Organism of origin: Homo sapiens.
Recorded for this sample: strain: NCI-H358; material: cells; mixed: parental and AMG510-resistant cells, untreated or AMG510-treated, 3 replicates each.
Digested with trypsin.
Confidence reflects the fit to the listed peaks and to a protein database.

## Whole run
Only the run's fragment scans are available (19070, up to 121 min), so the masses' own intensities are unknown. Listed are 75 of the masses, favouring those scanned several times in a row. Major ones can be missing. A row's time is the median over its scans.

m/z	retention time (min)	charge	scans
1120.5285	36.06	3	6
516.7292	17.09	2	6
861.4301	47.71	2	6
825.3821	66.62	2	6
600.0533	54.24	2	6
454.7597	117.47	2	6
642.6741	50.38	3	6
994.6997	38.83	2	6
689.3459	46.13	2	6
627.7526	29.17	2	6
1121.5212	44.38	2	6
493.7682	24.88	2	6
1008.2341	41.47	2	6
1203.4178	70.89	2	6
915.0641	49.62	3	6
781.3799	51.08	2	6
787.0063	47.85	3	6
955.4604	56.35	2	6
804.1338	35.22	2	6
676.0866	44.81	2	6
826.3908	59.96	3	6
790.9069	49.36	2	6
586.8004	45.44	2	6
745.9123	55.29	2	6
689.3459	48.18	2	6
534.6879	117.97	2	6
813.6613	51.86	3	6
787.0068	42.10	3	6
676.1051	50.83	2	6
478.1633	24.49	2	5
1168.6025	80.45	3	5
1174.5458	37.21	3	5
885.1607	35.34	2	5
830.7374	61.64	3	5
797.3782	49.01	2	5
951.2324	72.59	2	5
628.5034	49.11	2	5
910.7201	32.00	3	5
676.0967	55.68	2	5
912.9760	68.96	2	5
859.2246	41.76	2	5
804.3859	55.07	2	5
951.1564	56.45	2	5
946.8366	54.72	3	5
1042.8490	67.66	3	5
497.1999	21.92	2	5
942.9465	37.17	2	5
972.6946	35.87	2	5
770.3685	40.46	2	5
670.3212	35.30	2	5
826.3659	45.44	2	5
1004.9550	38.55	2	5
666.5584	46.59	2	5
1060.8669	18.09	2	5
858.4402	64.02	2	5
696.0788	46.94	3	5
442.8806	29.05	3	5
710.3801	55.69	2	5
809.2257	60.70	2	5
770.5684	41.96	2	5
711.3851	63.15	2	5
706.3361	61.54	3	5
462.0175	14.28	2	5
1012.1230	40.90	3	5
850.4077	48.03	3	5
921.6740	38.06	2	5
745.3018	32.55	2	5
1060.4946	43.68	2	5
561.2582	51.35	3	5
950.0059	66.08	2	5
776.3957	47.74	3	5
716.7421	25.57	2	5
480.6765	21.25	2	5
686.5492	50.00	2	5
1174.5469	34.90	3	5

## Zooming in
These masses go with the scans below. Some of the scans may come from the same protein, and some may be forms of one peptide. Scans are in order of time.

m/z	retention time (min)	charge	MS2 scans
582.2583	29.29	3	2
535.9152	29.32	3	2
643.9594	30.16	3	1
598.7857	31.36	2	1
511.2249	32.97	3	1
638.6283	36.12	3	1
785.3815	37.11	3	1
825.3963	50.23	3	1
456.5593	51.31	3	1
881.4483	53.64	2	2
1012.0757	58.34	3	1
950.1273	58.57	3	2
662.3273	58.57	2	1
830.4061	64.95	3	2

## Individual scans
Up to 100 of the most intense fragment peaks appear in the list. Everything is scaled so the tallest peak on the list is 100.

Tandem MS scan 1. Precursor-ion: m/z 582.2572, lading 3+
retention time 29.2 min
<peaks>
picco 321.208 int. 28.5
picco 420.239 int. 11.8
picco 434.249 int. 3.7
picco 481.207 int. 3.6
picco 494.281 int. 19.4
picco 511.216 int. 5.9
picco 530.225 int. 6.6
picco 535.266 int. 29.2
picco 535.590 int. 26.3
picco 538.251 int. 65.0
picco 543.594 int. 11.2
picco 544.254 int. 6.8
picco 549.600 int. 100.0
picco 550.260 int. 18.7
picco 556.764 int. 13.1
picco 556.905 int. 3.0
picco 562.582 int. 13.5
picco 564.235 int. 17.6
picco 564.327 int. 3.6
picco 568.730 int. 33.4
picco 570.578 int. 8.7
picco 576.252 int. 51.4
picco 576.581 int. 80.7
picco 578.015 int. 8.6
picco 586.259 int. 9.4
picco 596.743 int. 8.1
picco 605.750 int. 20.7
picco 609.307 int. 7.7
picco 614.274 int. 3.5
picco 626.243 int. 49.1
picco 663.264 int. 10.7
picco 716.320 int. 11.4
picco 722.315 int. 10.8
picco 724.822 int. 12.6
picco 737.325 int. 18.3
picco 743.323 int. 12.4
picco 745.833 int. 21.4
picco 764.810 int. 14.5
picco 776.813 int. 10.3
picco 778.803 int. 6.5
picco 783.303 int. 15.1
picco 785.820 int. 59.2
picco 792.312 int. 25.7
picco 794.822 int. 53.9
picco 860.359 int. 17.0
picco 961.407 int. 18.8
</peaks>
Sequence: (tmtpro)-DDY(ph)SRDDYRR
Assignment confidence: 80%
Alternative assignments: (tmtpro)-DDYS(ph)RDDYRR, probability 10%
The doubt is over which residue is modified.
Peak identities for the leading candidate: 494.281 y3; 609.307 y4; 605.750 y8²⁺; 663.264 y9²⁺; 420.239 b1; 535.266 b2; 511.216 b5²⁺; 568.730 b6²⁺; 626.243 b7²⁺; 785.820 b9²⁺; 596.743 y8-H2O²⁺; 776.813 b9-H2O²⁺; 549.600 p-H3PO4³⁺; 576.252 p-H2O³⁺; 576.581 p-NH3³⁺

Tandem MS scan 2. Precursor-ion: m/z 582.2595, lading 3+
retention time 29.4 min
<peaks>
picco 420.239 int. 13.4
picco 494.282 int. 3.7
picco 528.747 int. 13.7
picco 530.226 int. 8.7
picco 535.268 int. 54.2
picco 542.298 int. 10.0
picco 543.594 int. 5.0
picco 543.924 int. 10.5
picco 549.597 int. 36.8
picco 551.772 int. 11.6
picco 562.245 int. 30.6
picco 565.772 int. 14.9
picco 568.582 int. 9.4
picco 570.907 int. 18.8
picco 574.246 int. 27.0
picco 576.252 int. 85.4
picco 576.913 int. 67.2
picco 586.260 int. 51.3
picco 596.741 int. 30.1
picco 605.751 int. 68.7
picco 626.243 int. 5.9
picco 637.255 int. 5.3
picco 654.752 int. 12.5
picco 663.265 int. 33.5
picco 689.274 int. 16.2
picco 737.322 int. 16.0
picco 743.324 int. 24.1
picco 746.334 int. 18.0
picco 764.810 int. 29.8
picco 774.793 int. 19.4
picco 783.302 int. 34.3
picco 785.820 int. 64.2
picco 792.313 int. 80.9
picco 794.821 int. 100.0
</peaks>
Sequence: (tmtpro)-DDYSRDDY(ph)RR
Assignment confidence: 95%
Alternative assignments: none found
Peak identities: 574.246 y3; 689.274 y4; 605.751 y8²⁺; 663.265 y9²⁺; 420.239 b1; 535.268 b2; 528.747 b6²⁺; 586.260 b7²⁺; 785.820 b9²⁺; 596.741 y8-H2O²⁺; 654.752 y9-NH3²⁺; 549.597 p-H3PO4³⁺; 576.252 p-H2O³⁺

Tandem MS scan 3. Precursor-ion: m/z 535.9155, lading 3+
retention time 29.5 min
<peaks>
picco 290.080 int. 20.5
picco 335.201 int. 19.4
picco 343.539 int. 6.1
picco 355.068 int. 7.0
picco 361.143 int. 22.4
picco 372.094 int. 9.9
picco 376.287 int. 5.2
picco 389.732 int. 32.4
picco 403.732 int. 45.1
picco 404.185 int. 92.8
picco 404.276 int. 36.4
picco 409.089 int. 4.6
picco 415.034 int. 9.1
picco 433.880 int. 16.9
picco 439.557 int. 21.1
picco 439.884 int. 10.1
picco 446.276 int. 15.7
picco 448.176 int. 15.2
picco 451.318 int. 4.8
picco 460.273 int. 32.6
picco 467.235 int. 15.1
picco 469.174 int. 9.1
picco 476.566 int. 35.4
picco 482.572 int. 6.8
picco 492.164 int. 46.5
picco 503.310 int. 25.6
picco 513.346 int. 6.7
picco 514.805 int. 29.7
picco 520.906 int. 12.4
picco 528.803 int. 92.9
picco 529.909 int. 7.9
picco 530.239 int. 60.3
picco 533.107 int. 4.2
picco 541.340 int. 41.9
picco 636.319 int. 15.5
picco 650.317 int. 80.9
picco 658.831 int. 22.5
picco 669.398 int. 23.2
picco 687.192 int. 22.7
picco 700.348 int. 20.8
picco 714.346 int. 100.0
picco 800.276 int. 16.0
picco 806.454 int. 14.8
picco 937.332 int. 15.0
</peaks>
Sequence: (tmtpro)-VHQHIHY(ph)QC(cam)
Assignment confidence: 99%
Alternative assignments: none found
Peak identities: 687.192 y4; 800.276 y5; 937.332 y6; 469.174 y6²⁺; 541.340 b2; 669.398 b3; 335.201 b3²⁺; 806.454 b4; 403.732 b4²⁺; 460.273 b5²⁺; 528.803 b6²⁺; 650.317 b7²⁺; 714.346 b8²⁺; 290.080 y2-NH3; 533.107 y3-NH3; 376.287 a1; 513.346 a2; 529.909 p-H2O³⁺; 530.239 p-NH3³⁺; 372.094 Y(ph)Q internal

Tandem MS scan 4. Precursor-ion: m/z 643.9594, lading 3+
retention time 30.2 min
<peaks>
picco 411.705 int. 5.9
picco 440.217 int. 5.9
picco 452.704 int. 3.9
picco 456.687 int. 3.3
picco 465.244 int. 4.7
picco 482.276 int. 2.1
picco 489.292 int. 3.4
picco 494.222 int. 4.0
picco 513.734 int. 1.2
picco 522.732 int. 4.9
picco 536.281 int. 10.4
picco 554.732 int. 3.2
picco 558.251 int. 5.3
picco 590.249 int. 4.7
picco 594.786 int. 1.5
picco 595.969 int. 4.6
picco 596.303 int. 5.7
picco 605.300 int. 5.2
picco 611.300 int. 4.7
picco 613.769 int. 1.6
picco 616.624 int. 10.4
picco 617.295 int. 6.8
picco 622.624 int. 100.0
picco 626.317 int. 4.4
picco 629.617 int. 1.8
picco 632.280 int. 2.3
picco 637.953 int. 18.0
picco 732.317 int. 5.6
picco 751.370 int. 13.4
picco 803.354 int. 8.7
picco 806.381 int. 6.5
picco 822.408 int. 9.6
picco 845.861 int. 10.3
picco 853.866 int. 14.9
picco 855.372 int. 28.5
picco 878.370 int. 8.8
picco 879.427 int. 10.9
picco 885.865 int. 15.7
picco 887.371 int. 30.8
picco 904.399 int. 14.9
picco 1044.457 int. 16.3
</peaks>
Sequence: (tmtpro)-C(cam)ASQAGM(ox)TAY(ph)GTRR
Assignment confidence: 99%
Alternative assignments: none found
Peak identities: 489.292 y4; 732.317 y5; 803.354 y6; 904.399 y7; 452.704 y7²⁺; 554.732 y9²⁺; 590.249 y10²⁺; 465.244 b1; 536.281 b2; 751.370 b4; 822.408 b5; 879.427 b6; 878.370 b13²⁺; 887.371 y7-NH3; 1044.457 y9-CH4SO; 522.732 y9-CH4SO²⁺; 558.251 y10-CH4SO²⁺; 605.300 b3-H2O; 611.300 p-H3PO4³⁺; 622.624 p-CH4SO³⁺; 637.953 p-H2O³⁺

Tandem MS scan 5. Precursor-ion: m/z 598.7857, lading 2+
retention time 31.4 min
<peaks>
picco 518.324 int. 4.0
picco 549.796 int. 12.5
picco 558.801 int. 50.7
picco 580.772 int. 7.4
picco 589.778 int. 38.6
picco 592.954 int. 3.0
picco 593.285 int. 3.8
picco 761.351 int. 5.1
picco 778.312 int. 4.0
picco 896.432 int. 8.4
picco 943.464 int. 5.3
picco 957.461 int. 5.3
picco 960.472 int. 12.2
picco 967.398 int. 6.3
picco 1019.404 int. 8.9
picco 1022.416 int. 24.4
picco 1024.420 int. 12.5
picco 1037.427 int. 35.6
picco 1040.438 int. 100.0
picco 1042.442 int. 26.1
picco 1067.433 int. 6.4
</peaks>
Sequence: (tmtpro)-NVY(ph)SSSR
Assignment confidence: 95%
Alternative assignments: none found
Peak identities: 778.312 y6; 518.324 b2; 761.351 b3; 549.796 p-H3PO4²⁺; 589.778 p-H2O²⁺

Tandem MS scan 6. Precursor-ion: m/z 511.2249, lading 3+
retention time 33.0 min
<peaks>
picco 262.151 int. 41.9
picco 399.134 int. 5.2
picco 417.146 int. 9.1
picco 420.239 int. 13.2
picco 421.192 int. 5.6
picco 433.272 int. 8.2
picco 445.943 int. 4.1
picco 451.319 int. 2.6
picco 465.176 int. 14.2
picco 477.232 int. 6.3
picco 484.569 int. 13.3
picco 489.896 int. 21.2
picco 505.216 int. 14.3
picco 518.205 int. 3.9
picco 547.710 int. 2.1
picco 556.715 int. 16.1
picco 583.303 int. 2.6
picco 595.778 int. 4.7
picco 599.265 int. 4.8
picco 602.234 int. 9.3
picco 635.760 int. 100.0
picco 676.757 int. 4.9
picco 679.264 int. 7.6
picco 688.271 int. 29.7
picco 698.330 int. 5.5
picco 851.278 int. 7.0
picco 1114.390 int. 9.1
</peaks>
Sequence: (tmtpro)-DYDRGY(ph)DSR as its M+1 isotope
Assignment confidence: 55%
Alternative assignments: none found
Peak identities: 262.151 y2; 420.239 b1; 583.303 b2; 698.330 b3; 547.710 y8-NH3²⁺; 505.216 p-NH3³⁺

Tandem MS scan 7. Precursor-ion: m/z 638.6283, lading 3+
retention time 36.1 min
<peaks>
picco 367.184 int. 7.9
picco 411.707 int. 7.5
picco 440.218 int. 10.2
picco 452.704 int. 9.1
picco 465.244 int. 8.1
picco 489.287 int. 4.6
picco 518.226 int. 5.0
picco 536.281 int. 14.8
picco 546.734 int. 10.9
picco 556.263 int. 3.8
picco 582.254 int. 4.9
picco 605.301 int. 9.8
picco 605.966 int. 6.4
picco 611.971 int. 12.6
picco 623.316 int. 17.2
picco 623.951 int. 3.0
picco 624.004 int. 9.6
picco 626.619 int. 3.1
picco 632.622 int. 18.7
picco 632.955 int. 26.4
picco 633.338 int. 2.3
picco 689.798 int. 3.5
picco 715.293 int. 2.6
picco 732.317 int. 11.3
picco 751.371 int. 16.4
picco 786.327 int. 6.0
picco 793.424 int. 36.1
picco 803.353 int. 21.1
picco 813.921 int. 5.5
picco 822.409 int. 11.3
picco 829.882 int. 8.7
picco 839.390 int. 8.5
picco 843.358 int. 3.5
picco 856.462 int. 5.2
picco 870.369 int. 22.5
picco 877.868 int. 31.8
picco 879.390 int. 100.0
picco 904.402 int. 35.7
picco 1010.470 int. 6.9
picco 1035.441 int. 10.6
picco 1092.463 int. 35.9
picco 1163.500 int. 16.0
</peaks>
Compared with scan 4, this peptide measures about 15.99 Da lighter. The peaks in common include that scan's b2, b4, b5, y4, y5, y6, y7 and y7²⁺. Moved by the same mass, divided by the ion's charge: that scan's y9²⁺ to 546.734, y10²⁺ to 582.254.
Sequence: (tmtpro)-C(cam)ASQAGMTAY(ph)GTRR
Assignment confidence: 99%
Alternative assignments: none found
Peak identities: 489.287 y4; 732.317 y5; 803.353 y6; 904.402 y7; 452.704 y7²⁺; 1035.441 y8; 518.226 y8²⁺; 1092.463 y9; 546.734 y9²⁺; 1163.500 y10; 582.254 y10²⁺; 689.798 y12²⁺; 465.244 b1; 536.281 b2; 623.316 b3; 751.371 b4; 822.409 b5; 1010.470 b7; 715.293 y5-NH3; 786.327 y6-NH3; 605.301 b3-H2O; 605.966 p-H3PO4³⁺; 632.622 p-H2O³⁺; 632.955 p-NH3³⁺

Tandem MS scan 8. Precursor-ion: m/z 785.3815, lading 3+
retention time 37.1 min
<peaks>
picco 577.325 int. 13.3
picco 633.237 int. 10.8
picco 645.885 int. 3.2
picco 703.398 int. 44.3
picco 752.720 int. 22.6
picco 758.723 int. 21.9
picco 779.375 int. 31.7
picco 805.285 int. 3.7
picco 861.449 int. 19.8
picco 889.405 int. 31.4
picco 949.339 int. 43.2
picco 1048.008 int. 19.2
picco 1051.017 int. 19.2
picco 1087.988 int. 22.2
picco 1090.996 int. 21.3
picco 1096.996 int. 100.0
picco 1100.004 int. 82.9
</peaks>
Sequence: (tmtpro)-GQSPPSK(tmtpro)DGSGDY(ph)QSR
Assignment confidence: 90%
Alternative assignments: none found
Peak identities: 633.237 y4; 805.285 y6; 949.339 y8; 889.405 y13²⁺; 577.325 b3; 645.885 b7²⁺; 703.398 b8²⁺; 861.449 b12²⁺; 752.720 p-H3PO4³⁺; 779.375 p-H2O³⁺

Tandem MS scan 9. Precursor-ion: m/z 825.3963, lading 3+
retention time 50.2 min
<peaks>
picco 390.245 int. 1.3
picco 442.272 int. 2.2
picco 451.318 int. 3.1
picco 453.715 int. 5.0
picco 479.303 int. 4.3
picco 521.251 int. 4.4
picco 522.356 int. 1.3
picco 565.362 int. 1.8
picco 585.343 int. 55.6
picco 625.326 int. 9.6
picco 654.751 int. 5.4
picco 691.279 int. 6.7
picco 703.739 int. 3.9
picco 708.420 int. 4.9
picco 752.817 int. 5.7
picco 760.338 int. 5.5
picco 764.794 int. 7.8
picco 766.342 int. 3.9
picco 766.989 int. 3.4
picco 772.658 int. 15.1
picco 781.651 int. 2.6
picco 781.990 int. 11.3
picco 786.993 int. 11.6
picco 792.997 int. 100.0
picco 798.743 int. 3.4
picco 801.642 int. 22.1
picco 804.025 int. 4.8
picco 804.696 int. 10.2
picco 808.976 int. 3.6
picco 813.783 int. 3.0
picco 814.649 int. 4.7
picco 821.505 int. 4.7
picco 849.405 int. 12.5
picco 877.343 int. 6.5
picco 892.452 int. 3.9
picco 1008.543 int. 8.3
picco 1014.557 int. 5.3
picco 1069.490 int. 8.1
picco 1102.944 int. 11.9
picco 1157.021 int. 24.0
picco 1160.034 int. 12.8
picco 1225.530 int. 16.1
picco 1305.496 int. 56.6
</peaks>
Sequence: (tmtpro)-GK(tmtpro)YPDPSEDADSSY(ph)VR
Assignment confidence: 85%
Alternative assignments: none found
Peak identities: 691.279 y5; 877.343 y7; 1305.496 y11; 479.303 b3²⁺; 585.343 b5²⁺; 892.452 b11²⁺

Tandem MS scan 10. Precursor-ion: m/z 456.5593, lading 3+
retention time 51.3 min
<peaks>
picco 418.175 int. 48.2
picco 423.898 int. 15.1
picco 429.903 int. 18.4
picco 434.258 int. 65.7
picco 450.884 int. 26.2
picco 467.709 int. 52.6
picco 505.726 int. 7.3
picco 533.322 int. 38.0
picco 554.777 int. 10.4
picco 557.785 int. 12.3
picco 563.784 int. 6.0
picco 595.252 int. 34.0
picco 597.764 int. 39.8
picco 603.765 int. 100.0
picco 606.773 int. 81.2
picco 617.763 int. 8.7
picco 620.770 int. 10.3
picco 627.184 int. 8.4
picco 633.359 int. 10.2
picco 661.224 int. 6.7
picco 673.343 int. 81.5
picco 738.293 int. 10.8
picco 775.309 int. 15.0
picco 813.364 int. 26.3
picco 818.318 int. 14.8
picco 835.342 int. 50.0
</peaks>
Sequence: no confident match

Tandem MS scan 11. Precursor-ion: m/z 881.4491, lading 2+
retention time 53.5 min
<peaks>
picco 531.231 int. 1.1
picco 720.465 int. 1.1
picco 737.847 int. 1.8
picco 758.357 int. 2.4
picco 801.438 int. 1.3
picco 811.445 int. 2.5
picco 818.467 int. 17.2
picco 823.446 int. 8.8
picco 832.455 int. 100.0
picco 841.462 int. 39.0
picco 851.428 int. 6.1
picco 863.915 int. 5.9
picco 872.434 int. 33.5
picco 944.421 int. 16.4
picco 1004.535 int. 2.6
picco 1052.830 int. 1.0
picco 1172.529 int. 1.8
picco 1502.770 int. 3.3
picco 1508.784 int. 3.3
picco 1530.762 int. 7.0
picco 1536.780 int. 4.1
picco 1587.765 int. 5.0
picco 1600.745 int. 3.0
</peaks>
Sequence: (tmtpro)-ERLDGENIY(ph)IR
Assignment confidence: 99%
Alternative assignments: none found
Peak identities: 531.231 y3; 758.357 y5; 944.421 y7; 1172.529 y9; 818.467 b4; 1004.535 b6; 737.847 b9²⁺; 1587.765 b10; 801.438 b4-NH3; 832.455 p-H3PO4²⁺; 872.434 p-H2O²⁺

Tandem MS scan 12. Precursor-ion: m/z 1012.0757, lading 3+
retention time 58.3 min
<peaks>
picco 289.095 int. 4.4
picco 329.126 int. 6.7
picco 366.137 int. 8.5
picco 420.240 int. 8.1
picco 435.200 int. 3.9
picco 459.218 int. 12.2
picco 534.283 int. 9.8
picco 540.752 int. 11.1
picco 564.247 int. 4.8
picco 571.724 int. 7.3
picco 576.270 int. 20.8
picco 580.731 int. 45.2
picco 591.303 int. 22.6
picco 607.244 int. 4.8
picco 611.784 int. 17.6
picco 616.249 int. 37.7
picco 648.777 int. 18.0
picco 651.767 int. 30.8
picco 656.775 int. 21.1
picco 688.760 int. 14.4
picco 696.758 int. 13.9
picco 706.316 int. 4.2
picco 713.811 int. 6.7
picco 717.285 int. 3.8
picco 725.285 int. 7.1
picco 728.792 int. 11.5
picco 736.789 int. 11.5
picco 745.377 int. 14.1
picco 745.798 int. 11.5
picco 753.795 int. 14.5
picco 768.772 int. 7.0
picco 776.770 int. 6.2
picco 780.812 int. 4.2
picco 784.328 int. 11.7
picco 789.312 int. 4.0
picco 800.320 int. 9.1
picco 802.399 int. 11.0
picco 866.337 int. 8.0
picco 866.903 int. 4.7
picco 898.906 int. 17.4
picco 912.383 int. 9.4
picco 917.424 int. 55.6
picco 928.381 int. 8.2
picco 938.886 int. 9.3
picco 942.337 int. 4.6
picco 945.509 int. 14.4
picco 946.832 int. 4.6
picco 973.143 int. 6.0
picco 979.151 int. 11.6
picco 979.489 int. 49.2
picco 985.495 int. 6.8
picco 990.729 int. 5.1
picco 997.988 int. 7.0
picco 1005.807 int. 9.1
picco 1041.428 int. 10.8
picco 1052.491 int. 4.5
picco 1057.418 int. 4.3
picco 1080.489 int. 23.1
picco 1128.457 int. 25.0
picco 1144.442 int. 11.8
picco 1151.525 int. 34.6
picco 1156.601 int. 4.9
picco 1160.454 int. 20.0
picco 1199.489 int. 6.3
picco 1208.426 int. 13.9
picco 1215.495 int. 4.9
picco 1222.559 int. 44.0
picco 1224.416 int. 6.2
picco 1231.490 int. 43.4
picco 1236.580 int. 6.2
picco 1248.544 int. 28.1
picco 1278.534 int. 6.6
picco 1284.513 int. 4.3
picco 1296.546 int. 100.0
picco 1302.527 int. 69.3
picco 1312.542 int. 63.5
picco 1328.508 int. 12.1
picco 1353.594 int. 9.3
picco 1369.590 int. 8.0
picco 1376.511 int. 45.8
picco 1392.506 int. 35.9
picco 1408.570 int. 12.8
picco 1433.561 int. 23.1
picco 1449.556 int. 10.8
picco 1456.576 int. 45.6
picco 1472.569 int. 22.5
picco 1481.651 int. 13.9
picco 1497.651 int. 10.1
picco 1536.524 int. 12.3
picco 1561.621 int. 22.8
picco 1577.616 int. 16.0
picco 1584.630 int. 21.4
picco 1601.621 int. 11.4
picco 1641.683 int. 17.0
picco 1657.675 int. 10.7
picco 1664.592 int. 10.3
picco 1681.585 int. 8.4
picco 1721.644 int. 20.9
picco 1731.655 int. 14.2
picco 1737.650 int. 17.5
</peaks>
Sequence: (tmtpro)-DGGGPGGDY(ph)AAM(ox)GAC(cam)PASEQGYEEMR as its M+1 isotope
Assignment confidence: 99%
Alternative assignments: none found
Peak identities: 435.200 y3; 564.247 y4; 784.328 y6; 912.383 y7; 1041.428 y8; 1128.457 y9; 1199.489 y10; 1296.546 y11; 648.777 y11²⁺; 1456.576 y12; 728.792 y12²⁺; 1584.630 y14; 1731.655 y15; 866.337 y15²⁺; 420.240 b1; 534.283 b3; 591.303 b4; 745.377 b6; 802.399 b7; 917.424 b8; 1160.454 b9; 1231.490 b10; 1302.527 b11; 1449.556 b12; 1577.616 b14; 1737.650 b15; 1278.534 y11-H2O; 1284.513 b11-H2O; 289.095 GAC(cam) internal; 329.126 AC(cam)P internal

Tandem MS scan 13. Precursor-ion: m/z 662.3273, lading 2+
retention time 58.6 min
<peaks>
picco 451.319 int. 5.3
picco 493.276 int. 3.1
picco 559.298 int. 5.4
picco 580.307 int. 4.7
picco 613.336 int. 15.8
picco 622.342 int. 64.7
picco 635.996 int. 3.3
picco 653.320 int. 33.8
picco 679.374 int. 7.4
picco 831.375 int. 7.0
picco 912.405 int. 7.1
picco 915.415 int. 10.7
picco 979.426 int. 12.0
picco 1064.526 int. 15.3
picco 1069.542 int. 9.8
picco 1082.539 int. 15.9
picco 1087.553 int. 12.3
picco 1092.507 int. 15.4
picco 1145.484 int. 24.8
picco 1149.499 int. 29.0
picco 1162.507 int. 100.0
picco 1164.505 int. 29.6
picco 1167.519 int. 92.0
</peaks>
Sequence: (tmtpro)-GMSVY(ph)GLGR
Assignment confidence: 99%
Alternative assignments: none found
Peak identities: 831.375 y7; 493.276 b2; 580.307 b3; 679.374 b4; 979.426 b6; 1092.507 b7; 613.336 p-H3PO4²⁺; 653.320 p-H2O²⁺

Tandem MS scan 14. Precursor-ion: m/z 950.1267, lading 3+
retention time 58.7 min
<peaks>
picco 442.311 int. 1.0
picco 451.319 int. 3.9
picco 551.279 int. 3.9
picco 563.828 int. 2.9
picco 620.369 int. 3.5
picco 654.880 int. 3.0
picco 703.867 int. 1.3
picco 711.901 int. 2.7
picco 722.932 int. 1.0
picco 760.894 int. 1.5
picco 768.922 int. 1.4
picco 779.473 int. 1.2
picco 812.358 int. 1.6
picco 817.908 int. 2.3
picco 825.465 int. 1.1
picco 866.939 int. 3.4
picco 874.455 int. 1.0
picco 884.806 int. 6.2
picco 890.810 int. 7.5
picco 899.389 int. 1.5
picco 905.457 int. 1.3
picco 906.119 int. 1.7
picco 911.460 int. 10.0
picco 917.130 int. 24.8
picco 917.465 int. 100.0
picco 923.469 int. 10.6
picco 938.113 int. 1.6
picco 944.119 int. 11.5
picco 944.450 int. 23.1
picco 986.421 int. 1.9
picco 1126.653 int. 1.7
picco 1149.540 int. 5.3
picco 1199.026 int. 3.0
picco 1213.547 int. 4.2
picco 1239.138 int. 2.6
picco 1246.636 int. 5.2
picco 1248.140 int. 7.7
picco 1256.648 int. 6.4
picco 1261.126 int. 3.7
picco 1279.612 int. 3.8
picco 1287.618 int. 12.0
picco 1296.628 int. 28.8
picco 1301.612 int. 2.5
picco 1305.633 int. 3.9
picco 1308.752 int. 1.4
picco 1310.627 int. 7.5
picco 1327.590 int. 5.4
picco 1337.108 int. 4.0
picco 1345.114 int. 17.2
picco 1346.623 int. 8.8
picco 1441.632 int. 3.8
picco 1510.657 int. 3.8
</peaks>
Sequence: (tmtpro)-MDTC(cam)SSNLNNS(ph)IY(ph)K(tmtpro)K(tmtpro) as its M+1 isotope
Assignment confidence: 99%
Alternative assignments: none found
Peak identities: 451.319 y1; 442.311 y2²⁺; 1126.653 y3; 563.828 y3²⁺; 620.369 y4²⁺; 703.867 y5²⁺; 760.894 y6²⁺; 817.908 y7²⁺; 874.455 y8²⁺; 551.279 b2; 812.358 b4; 899.389 b5; 986.421 b6; 1213.547 b8; 1327.590 b9; 1441.632 b10; 1199.026 b14²⁺; 1308.752 y5-H3PO4; 654.880 y5-H3PO4²⁺; 711.901 y6-H3PO4²⁺; 768.922 y7-H3PO4²⁺; 825.465 y8-H3PO4²⁺; 1510.657 b11-H3PO4; 917.130 p-H3PO4³⁺; 944.119 p-NH3³⁺; 917.465 p-H3PO4³⁺ 13C; 944.450 p-NH3³⁺ 13C

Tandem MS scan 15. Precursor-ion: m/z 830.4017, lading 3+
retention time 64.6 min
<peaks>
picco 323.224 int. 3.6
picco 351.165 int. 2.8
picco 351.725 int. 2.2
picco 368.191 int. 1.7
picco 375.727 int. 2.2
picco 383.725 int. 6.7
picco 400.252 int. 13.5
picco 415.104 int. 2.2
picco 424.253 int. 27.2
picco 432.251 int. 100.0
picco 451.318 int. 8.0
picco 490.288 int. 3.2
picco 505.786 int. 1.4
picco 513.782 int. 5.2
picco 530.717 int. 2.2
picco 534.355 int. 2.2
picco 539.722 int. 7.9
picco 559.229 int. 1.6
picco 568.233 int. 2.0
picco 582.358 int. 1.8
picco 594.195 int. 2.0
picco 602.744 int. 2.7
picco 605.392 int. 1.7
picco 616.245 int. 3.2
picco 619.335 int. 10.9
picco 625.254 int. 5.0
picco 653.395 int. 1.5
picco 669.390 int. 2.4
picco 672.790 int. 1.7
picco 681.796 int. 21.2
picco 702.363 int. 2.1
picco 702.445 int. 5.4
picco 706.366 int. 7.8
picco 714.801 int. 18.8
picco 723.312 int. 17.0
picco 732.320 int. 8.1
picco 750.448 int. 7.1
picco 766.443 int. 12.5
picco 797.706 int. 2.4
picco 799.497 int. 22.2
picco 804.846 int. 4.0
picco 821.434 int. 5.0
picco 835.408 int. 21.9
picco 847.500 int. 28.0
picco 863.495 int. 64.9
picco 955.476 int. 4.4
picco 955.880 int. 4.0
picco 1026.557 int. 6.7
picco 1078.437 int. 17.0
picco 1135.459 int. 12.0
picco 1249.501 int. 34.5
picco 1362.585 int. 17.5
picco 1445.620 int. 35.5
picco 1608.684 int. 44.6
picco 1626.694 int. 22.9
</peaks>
Sequence: (tmtpro)-GQESEY(ph)GNITYPPAM(ox)K(tmtpro)
Assignment confidence: 85%
Alternative assignments: (tmtpro)-GQESEY(ph)GNITYPP(ox)AMK(tmtpro), probability 10%
The doubt is over which residue is modified.
Peak identities for the leading candidate: 451.318 y1; 669.390 y3; 766.443 y4; 383.725 y4²⁺; 863.495 y5; 432.251 y5²⁺; 1026.557 y6; 513.782 y6²⁺; 490.288 b2; 619.335 b3; 706.366 b4; 835.408 b5; 1078.437 b6; 1135.459 b7; 1249.501 b8; 1362.585 b9; 1626.694 b11; 534.355 y2-CH4SO; 605.392 y3-CH4SO; 702.445 y4-CH4SO; 351.725 y4-CH4SO²⁺; 799.497 y5-CH4SO; 400.252 y5-CH4SO²⁺; 1445.620 b10-H2O; 1608.684 b11-H2O

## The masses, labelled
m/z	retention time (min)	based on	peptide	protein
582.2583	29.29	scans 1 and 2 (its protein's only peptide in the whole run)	(tmtpro)-DDYSRDDY(ph)RR	EIF4B (rests on one peptide)
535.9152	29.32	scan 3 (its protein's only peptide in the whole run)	(tmtpro)-VHQHIHY(ph)QC(cam)	FGFRL1 (rests on one peptide)
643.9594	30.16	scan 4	(tmtpro)-C(cam)ASQAGM(ox)TAY(ph)GTRR	CNN3
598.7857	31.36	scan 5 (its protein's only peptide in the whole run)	(tmtpro)-NVY(ph)SSSR	SRSF10 (rests on one peptide)
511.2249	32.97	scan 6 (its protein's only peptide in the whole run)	(tmtpro)-DYDRGY(ph)DSR as its M+1 isotope (uncertain)	EIF4B, if the peptide is right (rests on one peptide)
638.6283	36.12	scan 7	(tmtpro)-C(cam)ASQAGMTAY(ph)GTRR	CNN3
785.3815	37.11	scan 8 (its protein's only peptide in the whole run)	(tmtpro)-GQSPPSK(tmtpro)DGSGDY(ph)QSR	MINK1 (rests on one peptide)
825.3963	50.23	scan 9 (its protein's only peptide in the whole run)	(tmtpro)-GK(tmtpro)YPDPSEDADSSY(ph)VR	SPRED2 (rests on one peptide)
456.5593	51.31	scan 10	unknown	-
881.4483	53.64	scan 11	(tmtpro)-ERLDGENIY(ph)IR	EPB41
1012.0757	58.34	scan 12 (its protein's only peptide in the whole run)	(tmtpro)-DGGGPGGDY(ph)AAM(ox)GAC(cam)PASEQGYEEMR as its M+1 isotope	ERBB3 (rests on one peptide)
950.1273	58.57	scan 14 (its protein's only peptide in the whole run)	(tmtpro)-MDTC(cam)SSNLNNS(ph)IY(ph)K(tmtpro)K(tmtpro) as its M+1 isotope	F2R (rests on one peptide)
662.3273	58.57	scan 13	(tmtpro)-GMSVY(ph)GLGR	CNN3
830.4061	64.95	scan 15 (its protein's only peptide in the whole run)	(tmtpro)-GQESEY(ph)GNITYPPAM(ox)K(tmtpro) (site uncertain)	PTPN6 (rests on one peptide)

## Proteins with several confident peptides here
- Scans 4, 7 and 13: 2 peptides of Calponin-3 (CNN3, Q15417). These scans cover residues 173-186 and 257-265 of its 329 residues.